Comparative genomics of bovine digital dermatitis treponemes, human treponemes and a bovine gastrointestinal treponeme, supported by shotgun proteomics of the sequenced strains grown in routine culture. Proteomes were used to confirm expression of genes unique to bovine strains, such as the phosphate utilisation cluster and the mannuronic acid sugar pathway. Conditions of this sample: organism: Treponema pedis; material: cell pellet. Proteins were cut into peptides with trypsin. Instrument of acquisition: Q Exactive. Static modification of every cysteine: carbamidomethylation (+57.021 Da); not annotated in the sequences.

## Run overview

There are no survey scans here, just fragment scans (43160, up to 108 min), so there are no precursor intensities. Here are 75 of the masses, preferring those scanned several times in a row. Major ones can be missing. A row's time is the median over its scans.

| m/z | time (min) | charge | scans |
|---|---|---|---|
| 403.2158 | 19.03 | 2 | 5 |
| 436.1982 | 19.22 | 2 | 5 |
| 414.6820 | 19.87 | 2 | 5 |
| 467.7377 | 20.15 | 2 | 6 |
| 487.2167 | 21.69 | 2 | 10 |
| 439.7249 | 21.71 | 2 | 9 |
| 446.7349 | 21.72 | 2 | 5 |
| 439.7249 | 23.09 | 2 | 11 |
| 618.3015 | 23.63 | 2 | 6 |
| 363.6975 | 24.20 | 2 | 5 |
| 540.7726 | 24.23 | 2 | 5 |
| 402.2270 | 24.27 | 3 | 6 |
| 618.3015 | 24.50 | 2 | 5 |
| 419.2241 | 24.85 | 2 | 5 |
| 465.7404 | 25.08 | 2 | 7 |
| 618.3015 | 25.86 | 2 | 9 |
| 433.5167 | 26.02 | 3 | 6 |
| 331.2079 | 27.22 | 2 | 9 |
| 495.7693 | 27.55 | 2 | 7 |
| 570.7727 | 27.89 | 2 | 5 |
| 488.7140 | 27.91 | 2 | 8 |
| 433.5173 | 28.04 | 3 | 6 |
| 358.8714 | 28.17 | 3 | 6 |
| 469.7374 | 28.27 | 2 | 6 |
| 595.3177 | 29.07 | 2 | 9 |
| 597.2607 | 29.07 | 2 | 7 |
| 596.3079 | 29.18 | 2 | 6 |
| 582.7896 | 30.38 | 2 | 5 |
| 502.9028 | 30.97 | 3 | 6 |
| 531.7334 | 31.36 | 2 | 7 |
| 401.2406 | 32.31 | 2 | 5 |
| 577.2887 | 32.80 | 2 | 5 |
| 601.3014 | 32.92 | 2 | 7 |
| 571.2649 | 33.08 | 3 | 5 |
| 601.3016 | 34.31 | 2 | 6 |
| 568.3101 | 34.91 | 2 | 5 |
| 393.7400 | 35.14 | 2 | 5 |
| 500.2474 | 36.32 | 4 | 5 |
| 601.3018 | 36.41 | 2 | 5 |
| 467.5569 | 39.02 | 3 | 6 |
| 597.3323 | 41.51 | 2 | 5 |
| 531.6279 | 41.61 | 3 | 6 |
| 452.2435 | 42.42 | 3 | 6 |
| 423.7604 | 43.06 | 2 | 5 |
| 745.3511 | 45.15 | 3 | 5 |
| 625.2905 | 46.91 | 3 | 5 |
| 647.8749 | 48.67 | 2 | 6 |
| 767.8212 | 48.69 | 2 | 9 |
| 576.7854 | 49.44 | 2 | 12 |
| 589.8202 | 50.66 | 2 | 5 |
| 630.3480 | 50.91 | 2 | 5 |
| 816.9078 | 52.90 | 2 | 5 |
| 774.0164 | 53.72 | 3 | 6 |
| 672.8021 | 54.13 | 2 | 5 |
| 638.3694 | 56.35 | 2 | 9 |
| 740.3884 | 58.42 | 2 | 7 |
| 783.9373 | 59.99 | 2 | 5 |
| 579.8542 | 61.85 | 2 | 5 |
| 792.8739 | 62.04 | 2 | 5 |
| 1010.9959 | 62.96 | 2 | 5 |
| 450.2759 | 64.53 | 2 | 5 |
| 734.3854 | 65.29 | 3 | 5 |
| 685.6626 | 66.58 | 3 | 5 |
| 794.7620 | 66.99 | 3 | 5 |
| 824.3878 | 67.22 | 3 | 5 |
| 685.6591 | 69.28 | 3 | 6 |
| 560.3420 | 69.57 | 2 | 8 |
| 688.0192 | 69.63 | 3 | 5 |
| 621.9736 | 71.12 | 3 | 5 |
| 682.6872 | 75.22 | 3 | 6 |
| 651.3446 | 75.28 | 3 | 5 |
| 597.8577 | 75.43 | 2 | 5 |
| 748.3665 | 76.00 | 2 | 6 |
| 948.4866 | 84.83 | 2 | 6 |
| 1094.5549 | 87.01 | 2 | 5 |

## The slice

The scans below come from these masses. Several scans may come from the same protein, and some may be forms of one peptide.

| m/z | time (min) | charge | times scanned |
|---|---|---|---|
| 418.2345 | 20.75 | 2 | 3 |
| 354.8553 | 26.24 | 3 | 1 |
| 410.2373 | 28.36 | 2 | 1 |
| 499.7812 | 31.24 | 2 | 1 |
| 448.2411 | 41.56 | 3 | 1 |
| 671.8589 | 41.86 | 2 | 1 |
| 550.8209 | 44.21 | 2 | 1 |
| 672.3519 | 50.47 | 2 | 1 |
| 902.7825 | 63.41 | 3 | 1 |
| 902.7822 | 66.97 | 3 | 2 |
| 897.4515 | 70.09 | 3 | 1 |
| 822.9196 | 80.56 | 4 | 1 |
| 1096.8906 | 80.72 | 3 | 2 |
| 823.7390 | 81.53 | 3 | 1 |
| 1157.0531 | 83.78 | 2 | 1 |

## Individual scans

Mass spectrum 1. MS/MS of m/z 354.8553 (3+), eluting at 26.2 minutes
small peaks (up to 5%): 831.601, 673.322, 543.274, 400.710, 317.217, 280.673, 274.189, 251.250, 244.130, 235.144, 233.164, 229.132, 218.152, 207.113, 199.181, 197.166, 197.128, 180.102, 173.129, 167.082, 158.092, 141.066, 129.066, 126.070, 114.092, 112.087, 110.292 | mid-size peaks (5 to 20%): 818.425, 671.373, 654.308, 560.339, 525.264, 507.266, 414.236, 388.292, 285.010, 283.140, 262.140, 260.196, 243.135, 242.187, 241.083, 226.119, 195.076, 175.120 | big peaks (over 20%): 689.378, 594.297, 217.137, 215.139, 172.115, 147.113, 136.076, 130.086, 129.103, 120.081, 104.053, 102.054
Fragment matches: [(102.054, "imm E"), (104.053, "imm M"), (129.103, "y1-H2O"), (130.086, "y1-NH3"), (147.113, "y1"), (217.137, "a2"), (242.187, "y2-H2O"), (260.196, "y2"), (280.673, "y5²⁺"), (388.292, "y3"), (400.710, "y7-H2O²⁺"), (414.236, "internal-GDKL"), (560.339, "y5"), (671.373, "y6-H2O"), (689.378, "y6"), (818.425, "y7")]
First choice: MLEEGDKLK
Chance of being right: 99%

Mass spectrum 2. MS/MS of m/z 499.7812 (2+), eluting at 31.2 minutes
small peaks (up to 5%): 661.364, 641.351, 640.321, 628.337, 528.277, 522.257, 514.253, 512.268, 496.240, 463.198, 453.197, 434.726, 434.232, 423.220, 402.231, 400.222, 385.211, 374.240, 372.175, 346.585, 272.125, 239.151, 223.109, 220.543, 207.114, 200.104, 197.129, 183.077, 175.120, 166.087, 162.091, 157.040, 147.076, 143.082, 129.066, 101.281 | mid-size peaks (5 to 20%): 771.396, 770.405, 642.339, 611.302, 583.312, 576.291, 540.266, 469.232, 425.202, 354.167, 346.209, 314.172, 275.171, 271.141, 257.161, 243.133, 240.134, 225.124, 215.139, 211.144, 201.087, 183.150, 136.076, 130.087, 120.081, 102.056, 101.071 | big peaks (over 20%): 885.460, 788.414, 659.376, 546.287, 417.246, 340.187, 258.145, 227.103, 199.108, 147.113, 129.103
Fragment matches: [(101.071, "imm Q"), (102.056, "imm E"), (129.103, "y1-H2O"), (130.087, "y1-NH3"), (143.082, "internal-AA"), (147.113, "y1"), (183.077, "internal-EA-H2O"), (183.150, "a2"), (199.108, "internal-PE-CO"), (200.104, "internal-AQ"), (201.087, "internal-EA"), (211.144, "b2"), (215.139, "internal-EL-CO"), (225.124, "internal-EL-H2O"), (227.103, "internal-PE"), (243.133, "internal-EL"), (257.161, "y2-H2O"), (258.145, "y2-NH3"), (271.141, "internal-AAQ"), (272.125, "internal-EAA"), (275.171, "y2"), (314.172, "internal-LEA"), (340.187, "b3"), (346.209, "y3"), (354.167, "internal-ELE-H2O"), (372.175, "internal-ELE"), (385.211, "internal-LEAA"), (400.222, "y4-NH3"), (417.246, "y4"), (434.232, "y8-H2O²⁺"), (434.726, "y8-NH3²⁺"), (469.232, "internal-PELE"), (528.277, "y5-H2O"), (540.266, "internal-PELEA"), (546.287, "y5"), (611.302, "internal-PELEAA"), (659.376, "y6"), (770.405, "y7-H2O"), (771.396, "y7-NH3"), (788.414, "y7"), (885.460, "y8")]
First choice: LPELEAAQK
Chance of being right: 99%

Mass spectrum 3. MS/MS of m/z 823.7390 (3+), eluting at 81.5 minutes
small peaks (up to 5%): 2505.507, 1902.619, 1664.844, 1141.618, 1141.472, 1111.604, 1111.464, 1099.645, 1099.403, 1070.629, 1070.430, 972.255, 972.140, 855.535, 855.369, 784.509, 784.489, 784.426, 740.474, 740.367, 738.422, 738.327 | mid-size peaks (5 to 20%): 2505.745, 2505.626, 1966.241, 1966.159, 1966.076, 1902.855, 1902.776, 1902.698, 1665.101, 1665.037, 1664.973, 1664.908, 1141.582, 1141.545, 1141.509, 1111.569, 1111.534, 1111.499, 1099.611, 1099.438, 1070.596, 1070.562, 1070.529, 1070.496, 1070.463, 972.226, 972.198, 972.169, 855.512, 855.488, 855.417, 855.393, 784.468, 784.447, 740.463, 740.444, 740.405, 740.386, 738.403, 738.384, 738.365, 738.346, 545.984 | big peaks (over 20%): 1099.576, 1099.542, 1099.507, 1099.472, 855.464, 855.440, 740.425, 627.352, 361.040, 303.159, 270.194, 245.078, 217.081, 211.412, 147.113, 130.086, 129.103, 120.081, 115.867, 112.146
Fragment matches: [(120.081, "imm F"), (129.103, "y1-H2O"), (130.086, "y1-NH3"), (147.113, "y1"), (270.194, "b2"), (627.352, "b5"), (738.384, "y6"), (740.425, "b6"), (855.464, "b7"), (1070.529, "y9"), (1099.542, "b9"), (1141.582, "y10")]
First choice: RLDELIDEDTQAFNAFMEALK
Chance of being right: 90%

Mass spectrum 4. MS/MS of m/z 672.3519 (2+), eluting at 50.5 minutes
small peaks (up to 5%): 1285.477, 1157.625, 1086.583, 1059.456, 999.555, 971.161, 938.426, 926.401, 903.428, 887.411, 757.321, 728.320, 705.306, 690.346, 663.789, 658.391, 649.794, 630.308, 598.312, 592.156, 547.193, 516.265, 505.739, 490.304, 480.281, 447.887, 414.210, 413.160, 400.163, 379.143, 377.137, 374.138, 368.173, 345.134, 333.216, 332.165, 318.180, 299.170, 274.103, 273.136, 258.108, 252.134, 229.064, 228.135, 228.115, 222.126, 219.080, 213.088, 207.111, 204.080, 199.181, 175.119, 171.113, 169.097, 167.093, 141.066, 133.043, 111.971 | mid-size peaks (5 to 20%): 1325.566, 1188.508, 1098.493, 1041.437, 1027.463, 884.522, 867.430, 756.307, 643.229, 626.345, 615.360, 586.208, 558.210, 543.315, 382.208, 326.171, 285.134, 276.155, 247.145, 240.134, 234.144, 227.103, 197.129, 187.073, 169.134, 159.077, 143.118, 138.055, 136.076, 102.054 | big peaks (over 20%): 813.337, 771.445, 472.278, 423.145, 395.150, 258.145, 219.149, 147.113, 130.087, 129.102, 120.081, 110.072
Fragment matches: [(159.077, "a2"), (175.119, "y1"), (187.073, "b2"), (258.108, "b3"), (345.134, "b4"), (615.360, "y6"), (771.445, "y8"), (884.522, "y9"), (999.555, "y10"), (1086.583, "y11"), (1157.625, "y12")]
First choice: N[+0.9840]AASDIGVAALNAR
Chance of being right: 50%

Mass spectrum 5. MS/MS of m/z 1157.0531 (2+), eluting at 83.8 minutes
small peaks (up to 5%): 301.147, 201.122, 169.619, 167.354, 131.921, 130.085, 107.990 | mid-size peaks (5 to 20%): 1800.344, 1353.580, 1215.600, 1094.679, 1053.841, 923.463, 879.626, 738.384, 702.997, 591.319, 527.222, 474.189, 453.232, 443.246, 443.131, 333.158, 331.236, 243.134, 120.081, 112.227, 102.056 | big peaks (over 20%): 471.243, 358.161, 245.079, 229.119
Fragment matches: [(102.056, "imm E"), (120.081, "imm F"), (130.085, "y1-NH3"), (201.122, "a2"), (229.119, "b2"), (243.134, "internal-EL"), (245.079, "internal-DE"), (331.236, "y3"), (333.158, "internal-AFN"), (358.161, "b3"), (443.246, "y4-NH3"), (453.232, "b4-H2O"), (471.243, "b4"), (591.319, "y5"), (738.384, "y6"), (923.463, "y8")]
First choice: LDELIDEDTQAFNAFMEALK
Chance of being right: 90%

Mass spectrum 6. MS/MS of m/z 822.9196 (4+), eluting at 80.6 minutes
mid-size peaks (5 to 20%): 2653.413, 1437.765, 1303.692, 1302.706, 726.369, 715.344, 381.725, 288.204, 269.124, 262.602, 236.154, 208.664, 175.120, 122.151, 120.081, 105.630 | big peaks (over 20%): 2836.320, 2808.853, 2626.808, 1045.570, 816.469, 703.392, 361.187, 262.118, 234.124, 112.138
Fragment matches: [(120.081, "imm F"), (175.120, "y1"), (234.124, "a2"), (262.118, "b2"), (269.124, "internal-PGGG"), (288.204, "y2"), (361.187, "b3"), (703.392, "y6"), (715.344, "b7-H2O"), (816.469, "y7"), (1045.570, "y10"), (1302.706, "y13")]
First choice: NFVAETASDSPAPGGGSVSALAGSLSAALGQMVIR
Chance of being right: 60%

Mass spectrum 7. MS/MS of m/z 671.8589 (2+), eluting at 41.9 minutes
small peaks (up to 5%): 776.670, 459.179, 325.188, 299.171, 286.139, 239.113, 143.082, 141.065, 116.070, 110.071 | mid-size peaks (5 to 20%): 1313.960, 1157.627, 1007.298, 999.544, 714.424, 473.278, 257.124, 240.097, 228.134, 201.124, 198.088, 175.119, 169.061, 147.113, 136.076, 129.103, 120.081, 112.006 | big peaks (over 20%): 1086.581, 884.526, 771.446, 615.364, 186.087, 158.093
Fragment matches: [(143.082, "internal-AA"), (158.093, "a2"), (169.061, "b2-NH3"), (175.119, "y1"), (186.087, "b2"), (228.134, "internal-LN"), (239.113, "b3-H2O"), (240.097, "b3-NH3"), (257.124, "b3"), (286.139, "internal-DIG"), (299.171, "internal-ALN"), (459.179, "b5"), (473.278, "y4"), (615.364, "y6"), (714.424, "y7"), (771.446, "y8"), (884.526, "y9"), (999.544, "y10"), (1086.581, "y11"), (1157.627, "y12")]
First choice: NAASDIGVAALNAR
Chance of being right: 99%

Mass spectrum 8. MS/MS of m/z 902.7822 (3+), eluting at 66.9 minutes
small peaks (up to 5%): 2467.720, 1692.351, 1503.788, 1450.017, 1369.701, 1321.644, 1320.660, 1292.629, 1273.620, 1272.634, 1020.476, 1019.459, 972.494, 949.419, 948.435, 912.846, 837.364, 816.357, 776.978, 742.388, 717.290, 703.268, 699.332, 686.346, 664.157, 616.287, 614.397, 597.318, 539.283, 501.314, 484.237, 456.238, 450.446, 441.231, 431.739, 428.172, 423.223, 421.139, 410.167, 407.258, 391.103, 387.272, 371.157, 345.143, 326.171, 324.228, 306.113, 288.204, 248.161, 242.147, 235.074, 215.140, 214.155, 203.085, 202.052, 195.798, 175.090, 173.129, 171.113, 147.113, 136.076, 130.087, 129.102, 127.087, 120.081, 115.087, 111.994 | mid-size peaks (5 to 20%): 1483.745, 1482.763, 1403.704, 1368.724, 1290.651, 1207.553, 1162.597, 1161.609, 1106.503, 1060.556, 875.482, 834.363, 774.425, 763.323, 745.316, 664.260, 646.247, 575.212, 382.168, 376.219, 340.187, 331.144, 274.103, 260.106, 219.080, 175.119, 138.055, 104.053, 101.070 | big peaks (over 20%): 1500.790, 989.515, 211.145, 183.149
Fragment matches: [(101.070, "imm Q"), (104.053, "imm M"), (171.113, "internal-AV"), (175.090, "internal-AM-CO"), (175.119, "y1"), (183.149, "internal-IP-CO"), (203.085, "internal-AM"), (211.145, "internal-IP"), (219.080, "b2"), (235.074, "internal-M[+15.9949]S"), (260.106, "internal-MQ"), (274.103, "internal-SDA"), (288.204, "y2"), (306.113, "b3"), (324.228, "internal-IPL"), (331.144, "internal-AMQ"), (340.187, "internal-PLE"), (387.272, "y3"), (421.139, "b4"), (441.231, "internal-PLET"), (501.314, "y4"), (575.212, "b6-H2O"), (614.397, "y5"), (646.247, "b7-H2O"), (664.260, "b7"), (699.332, "b8-CH4SO"), (742.388, "y13-NH3²⁺"), (745.316, "b8-H2O"), (763.323, "b8"), (774.425, "y6"), (816.357, "b9-H2O"), (834.363, "b9"), (875.482, "y7"), (972.494, "y17²⁺"), (989.515, "y8"), (1060.556, "y9"), (1161.609, "y10"), (1272.634, "y11-H2O"), (1273.620, "y11-NH3"), (1290.651, "y11"), (1403.704, "y12"), (1482.763, "y13-H2O"), (1483.745, "y13-NH3"), (1500.790, "y13")]
First choice: AM[+15.9949]SDATAVAMQIPLETANTCLNVLR
Chance of being right: 99%

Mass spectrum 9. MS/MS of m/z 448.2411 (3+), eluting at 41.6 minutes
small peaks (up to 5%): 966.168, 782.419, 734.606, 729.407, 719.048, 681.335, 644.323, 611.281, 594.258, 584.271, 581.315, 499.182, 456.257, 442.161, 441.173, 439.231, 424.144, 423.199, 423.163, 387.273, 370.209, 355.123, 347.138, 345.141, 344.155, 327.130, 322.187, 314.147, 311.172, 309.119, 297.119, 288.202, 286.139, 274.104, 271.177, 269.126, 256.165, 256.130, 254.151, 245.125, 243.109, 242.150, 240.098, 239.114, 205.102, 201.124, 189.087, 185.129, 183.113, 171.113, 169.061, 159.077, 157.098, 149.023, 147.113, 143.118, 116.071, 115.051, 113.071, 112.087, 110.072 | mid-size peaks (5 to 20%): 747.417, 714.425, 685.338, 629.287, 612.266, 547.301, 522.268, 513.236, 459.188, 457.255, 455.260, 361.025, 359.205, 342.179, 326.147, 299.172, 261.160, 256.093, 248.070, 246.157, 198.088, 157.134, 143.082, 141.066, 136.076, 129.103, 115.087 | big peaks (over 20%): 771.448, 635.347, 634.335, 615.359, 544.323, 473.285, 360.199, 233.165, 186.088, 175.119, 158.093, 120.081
The same neutral mass as scan 7, at another charge and at about the same time. Shared peaks include scan 7's b2, b5, y1, y4, y6, y7 and y8.
Fragment matches: [(112.087, "imm R-NH3"), (115.087, "internal-AA-CO"), (129.103, "internal-GV-CO"), (141.066, "internal-AS-H2O"), (143.082, "internal-AA"), (143.118, "internal-IG-CO"), (157.098, "internal-GV"), (157.134, "internal-AL-CO"), (158.093, "a2"), (159.077, "internal-AS"), (169.061, "b2-NH3"), (171.113, "internal-IG"), (175.119, "y1"), (185.129, "internal-AL"), (186.088, "b2"), (239.114, "b3-H2O"), (240.098, "b3-NH3"), (242.150, "internal-VAA"), (246.157, "y2"), (256.093, "internal-ASD-H2O"), (256.165, "internal-AAL"), (274.104, "internal-ASD"), (286.139, "internal-DIG"), (299.172, "internal-ALN"), (326.147, "b4-H2O"), (327.130, "b4-NH3"), (344.155, "b4"), (345.141, "internal-AASD"), (360.199, "y3"), (370.209, "internal-AALN"), (441.173, "b5-H2O"), (442.161, "b5-NH3"), (456.257, "y4-NH3"), (459.188, "b5"), (473.285, "y4"), (544.323, "y5"), (611.281, "b7-H2O"), (612.266, "b7-NH3"), (615.359, "y6"), (629.287, "b7"), (714.425, "y7"), (771.448, "y8")]
First choice: NAASDIGVAALNAR
Chance of being right: 99%

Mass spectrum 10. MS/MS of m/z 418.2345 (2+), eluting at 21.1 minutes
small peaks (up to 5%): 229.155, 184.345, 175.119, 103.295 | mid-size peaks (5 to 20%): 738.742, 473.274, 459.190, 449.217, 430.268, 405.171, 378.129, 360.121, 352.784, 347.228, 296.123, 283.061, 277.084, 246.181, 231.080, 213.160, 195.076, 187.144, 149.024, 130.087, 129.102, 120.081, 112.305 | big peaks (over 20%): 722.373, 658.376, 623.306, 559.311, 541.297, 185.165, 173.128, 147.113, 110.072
Fragment matches: [(129.102, "y1-H2O"), (130.087, "y1-NH3"), (147.113, "y1"), (185.165, "a2"), (213.160, "b2"), (229.155, "y2-NH3"), (246.181, "y2"), (277.084, "internal-EM[+15.9949]"), (347.228, "y3"), (430.268, "y4-CH4SO"), (559.311, "y5-CH4SO"), (623.306, "y5"), (658.376, "y6-CH4SO"), (722.373, "y6")]
First choice: LVEM[+15.9949]TVK
Chance of being right: 99%

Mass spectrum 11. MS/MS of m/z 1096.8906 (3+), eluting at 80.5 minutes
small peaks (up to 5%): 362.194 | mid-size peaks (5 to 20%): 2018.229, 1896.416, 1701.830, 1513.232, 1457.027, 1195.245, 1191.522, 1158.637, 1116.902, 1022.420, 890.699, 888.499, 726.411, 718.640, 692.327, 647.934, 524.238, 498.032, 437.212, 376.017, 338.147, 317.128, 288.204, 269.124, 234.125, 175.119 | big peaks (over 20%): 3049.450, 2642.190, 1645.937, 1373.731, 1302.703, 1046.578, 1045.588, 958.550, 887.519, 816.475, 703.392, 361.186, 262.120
Fragment matches: [(175.119, "y1"), (234.125, "a2"), (262.120, "b2"), (269.124, "internal-PGGG"), (288.204, "y2"), (317.128, "internal-GQM"), (361.186, "b3"), (437.212, "internal-PAPGGG"), (703.392, "y6"), (816.475, "y7"), (887.519, "y8"), (958.550, "y9"), (1045.588, "y10"), (1302.703, "y13")]
First choice: NFVAETASDSPAPGGGSVSALAGSLSAALGQMVIR
Chance of being right: 90%

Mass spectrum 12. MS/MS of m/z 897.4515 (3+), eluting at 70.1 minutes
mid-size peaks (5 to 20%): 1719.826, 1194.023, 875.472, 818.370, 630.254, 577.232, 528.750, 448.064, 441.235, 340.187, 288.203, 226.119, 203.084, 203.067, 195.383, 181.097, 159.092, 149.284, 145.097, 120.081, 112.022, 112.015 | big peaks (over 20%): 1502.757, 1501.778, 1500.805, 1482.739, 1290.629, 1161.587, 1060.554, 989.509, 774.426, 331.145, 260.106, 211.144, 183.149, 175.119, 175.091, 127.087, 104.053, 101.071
Compared with scan 8, this peptide measures about 15.99 Da lighter. The peaks in common include that scan's y2, y6, y7, y8, y9, y10, y11 and y13. Moved by the same mass: scan 8's b2 to 203.084, b9 to 818.370.
Fragment matches: [(101.071, "imm Q"), (104.053, "imm M"), (175.091, "a2"), (175.119, "y1"), (183.149, "internal-IP-CO"), (203.067, "internal-SD"), (203.084, "b2"), (211.144, "internal-IP"), (260.106, "internal-MQ"), (288.203, "y2"), (331.145, "internal-AMQ"), (340.187, "internal-PLE"), (441.235, "internal-PLET"), (577.232, "b6"), (630.254, "b7-H2O"), (774.426, "y6"), (818.370, "b9"), (875.472, "y7"), (989.509, "y8"), (1060.554, "y9"), (1161.587, "y10"), (1290.629, "y11"), (1500.805, "y13")]
First choice: AMSDATAVAMQIPLETANTCLNVLR
Chance of being right: 99%

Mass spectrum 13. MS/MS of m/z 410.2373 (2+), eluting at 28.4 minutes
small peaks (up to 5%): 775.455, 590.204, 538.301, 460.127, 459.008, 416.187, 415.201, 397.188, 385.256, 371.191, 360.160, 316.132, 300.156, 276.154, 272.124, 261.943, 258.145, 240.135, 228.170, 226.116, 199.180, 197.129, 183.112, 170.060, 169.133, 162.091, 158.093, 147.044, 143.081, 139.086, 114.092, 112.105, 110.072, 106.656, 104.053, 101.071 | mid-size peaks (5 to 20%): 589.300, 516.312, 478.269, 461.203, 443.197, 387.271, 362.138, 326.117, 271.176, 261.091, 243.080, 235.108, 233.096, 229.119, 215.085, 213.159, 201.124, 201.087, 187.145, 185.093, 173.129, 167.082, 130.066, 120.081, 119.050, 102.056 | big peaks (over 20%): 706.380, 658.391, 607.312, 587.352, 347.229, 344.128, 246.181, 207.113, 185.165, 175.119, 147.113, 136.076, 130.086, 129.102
Against scan 10, the neutral mass is about 15.99 Da lighter. Shared peaks include scan 10's b2, y1, y2 and y3. Moved by the same mass: scan 10's y5 to 607.312, y6 to 706.380.
Fragment matches: [(102.056, "imm E"), (104.053, "imm M"), (129.102, "y1-H2O"), (130.086, "y1-NH3"), (147.113, "y1"), (185.165, "a2"), (213.159, "b2"), (228.170, "y2-H2O"), (246.181, "y2"), (344.128, "internal-EMT-H2O"), (347.229, "y3"), (360.160, "internal-VEM"), (362.138, "internal-EMT"), (461.203, "internal-VEMT"), (478.269, "y4"), (589.300, "y5-H2O"), (607.312, "y5"), (706.380, "y6")]
First choice: LVEMTVK
Chance of being right: 99%

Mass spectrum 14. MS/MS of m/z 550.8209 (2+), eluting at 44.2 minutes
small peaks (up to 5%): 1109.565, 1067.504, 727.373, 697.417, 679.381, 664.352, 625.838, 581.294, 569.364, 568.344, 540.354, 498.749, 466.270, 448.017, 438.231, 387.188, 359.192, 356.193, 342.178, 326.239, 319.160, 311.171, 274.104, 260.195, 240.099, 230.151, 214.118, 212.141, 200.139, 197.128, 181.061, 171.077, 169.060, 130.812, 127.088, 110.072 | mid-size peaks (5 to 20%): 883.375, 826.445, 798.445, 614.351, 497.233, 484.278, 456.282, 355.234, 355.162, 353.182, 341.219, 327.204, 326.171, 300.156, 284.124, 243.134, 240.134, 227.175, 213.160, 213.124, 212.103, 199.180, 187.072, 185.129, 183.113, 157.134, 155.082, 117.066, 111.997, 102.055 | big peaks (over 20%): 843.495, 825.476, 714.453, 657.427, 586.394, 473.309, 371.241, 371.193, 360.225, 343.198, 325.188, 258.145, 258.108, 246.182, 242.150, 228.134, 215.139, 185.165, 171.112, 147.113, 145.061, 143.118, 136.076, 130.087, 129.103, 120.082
Fragment matches: [(102.055, "imm E"), (117.066, "a2"), (129.103, "y1-H2O"), (130.087, "y1-NH3"), (143.118, "internal-GL-CO"), (145.061, "b2"), (147.113, "y1"), (157.134, "internal-AI-CO"), (169.060, "internal-EG-H2O"), (171.112, "internal-GL"), (185.129, "internal-AI"), (187.072, "internal-EG"), (199.180, "internal-IL-CO"), (200.139, "internal-LN-CO"), (214.118, "internal-NV"), (215.139, "internal-LE-CO"), (227.175, "internal-IL"), (228.134, "internal-LN"), (230.151, "a3"), (240.099, "internal-EGA-H2O"), (240.134, "b3-H2O"), (242.150, "internal-GAI"), (243.134, "internal-LE"), (246.182, "y2"), (258.108, "internal-EGA"), (258.145, "b3"), (300.156, "internal-GLE"), (327.204, "internal-LNV"), (341.219, "internal-ILN"), (343.198, "y3-NH3"), (355.234, "internal-GAIL"), (359.192, "a4"), (360.225, "y3"), (371.193, "internal-LEGA"), (387.188, "b4"), (456.282, "y4-NH3"), (473.309, "y4"), (497.233, "b6-H2O"), (569.364, "y5-NH3"), (586.394, "y5"), (657.427, "y6"), (714.453, "y7"), (843.495, "y8")]
First choice: SGLEGAILNVK
Chance of being right: 99%

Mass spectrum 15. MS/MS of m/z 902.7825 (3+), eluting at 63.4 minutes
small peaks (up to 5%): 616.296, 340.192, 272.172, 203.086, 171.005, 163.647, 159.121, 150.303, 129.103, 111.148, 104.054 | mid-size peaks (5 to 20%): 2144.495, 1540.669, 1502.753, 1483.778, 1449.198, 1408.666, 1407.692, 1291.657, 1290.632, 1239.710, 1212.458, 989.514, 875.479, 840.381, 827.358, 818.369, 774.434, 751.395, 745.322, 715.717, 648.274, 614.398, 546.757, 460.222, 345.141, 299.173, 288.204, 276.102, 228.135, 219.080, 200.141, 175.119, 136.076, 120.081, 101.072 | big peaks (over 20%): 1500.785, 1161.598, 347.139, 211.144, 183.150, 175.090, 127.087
The same precursor as scan 8, but 3 min earlier. A modification may sit on another residue here, which would move the fragments between the two sites. Shared peaks include that scan's y2, y5, y6, y7, y8, y10, y11 and y13.
Fragment matches: [(101.072, "imm Q"), (104.054, "imm M"), (175.090, "a2"), (175.119, "y1"), (183.150, "internal-IP-CO"), (200.141, "internal-LN-CO"), (203.086, "b2"), (211.144, "internal-IP"), (219.080, "internal-MS"), (228.135, "internal-LN"), (276.102, "internal-M[+15.9949]Q"), (288.204, "y2"), (347.139, "internal-AM[+15.9949]Q"), (460.222, "internal-AM[+15.9949]QI"), (614.398, "y5"), (648.274, "b7"), (774.434, "y6"), (818.369, "b9"), (875.479, "y7"), (989.514, "y8"), (1161.598, "y10"), (1290.632, "y11"), (1483.778, "y13-NH3"), (1500.785, "y13")]
First choice: AMSDATAVAM[+15.9949]QIPLETANTCLNVLR
Chance of being right: 70%
Runners-up: AM[+15.9949]SDATAVAMQIPLETANTCLNVLR (confidence 30%)
The peaks do not settle the modification site.

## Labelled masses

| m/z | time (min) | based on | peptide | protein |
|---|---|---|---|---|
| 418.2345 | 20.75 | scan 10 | LVEM[+15.9949]TVK | Formiminotransferase-cyclodeaminase (S5ZS57) |
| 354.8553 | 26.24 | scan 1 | MLEEGDKLK | Formiminotransferase-cyclodeaminase (S5ZS57) |
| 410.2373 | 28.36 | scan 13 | LVEMTVK | Formiminotransferase-cyclodeaminase (S5ZS57) |
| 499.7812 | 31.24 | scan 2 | LPELEAAQK | Formiminotransferase-cyclodeaminase (S5ZS57) |
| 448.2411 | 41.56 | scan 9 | NAASDIGVAALNAR | Formiminotransferase-cyclodeaminase (S5ZS57) |
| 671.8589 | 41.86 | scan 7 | NAASDIGVAALNAR | Formiminotransferase-cyclodeaminase (S5ZS57) |
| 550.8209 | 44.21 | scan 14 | SGLEGAILNVK | Formiminotransferase-cyclodeaminase (S5ZS57) |
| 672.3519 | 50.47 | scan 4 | N[+0.9840]AASDIGVAALNAR (uncertain) | Formiminotransferase-cyclodeaminase (S5ZS57), if the peptide is right |
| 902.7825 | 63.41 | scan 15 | AMSDATAVAM[+15.9949]QIPLETANTCLNVLR (site uncertain) | Formiminotransferase-cyclodeaminase (S5ZS57) |
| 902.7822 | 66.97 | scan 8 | AM[+15.9949]SDATAVAMQIPLETANTCLNVLR | Formiminotransferase-cyclodeaminase (S5ZS57) |
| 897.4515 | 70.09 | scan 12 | AMSDATAVAMQIPLETANTCLNVLR | Formiminotransferase-cyclodeaminase (S5ZS57) |
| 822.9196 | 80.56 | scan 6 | NFVAETASDSPAPGGGSVSALAGSLSAALGQMVIR (uncertain) | Formiminotransferase-cyclodeaminase (S5ZS57), if the peptide is right |
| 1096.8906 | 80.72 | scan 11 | NFVAETASDSPAPGGGSVSALAGSLSAALGQMVIR | Formiminotransferase-cyclodeaminase (S5ZS57) |
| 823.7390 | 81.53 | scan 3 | RLDELIDEDTQAFNAFMEALK | Formiminotransferase-cyclodeaminase (S5ZS57) |
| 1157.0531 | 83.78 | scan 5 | LDELIDEDTQAFNAFMEALK | Formiminotransferase-cyclodeaminase (S5ZS57) |

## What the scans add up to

- Scans 1, 2, 3, 5, 7, 8, 9, 10, 11, 12, 13, 14 and 15: 9 peptides of Formiminotransferase-cyclodeaminase (TPE_0399, S5ZS57, Treponema pedis). These scans cover residues 3-44, 67-96, 111-135, 147-171 and 193-201 of its 213 residues. Scans 4 and 6 may belong here too.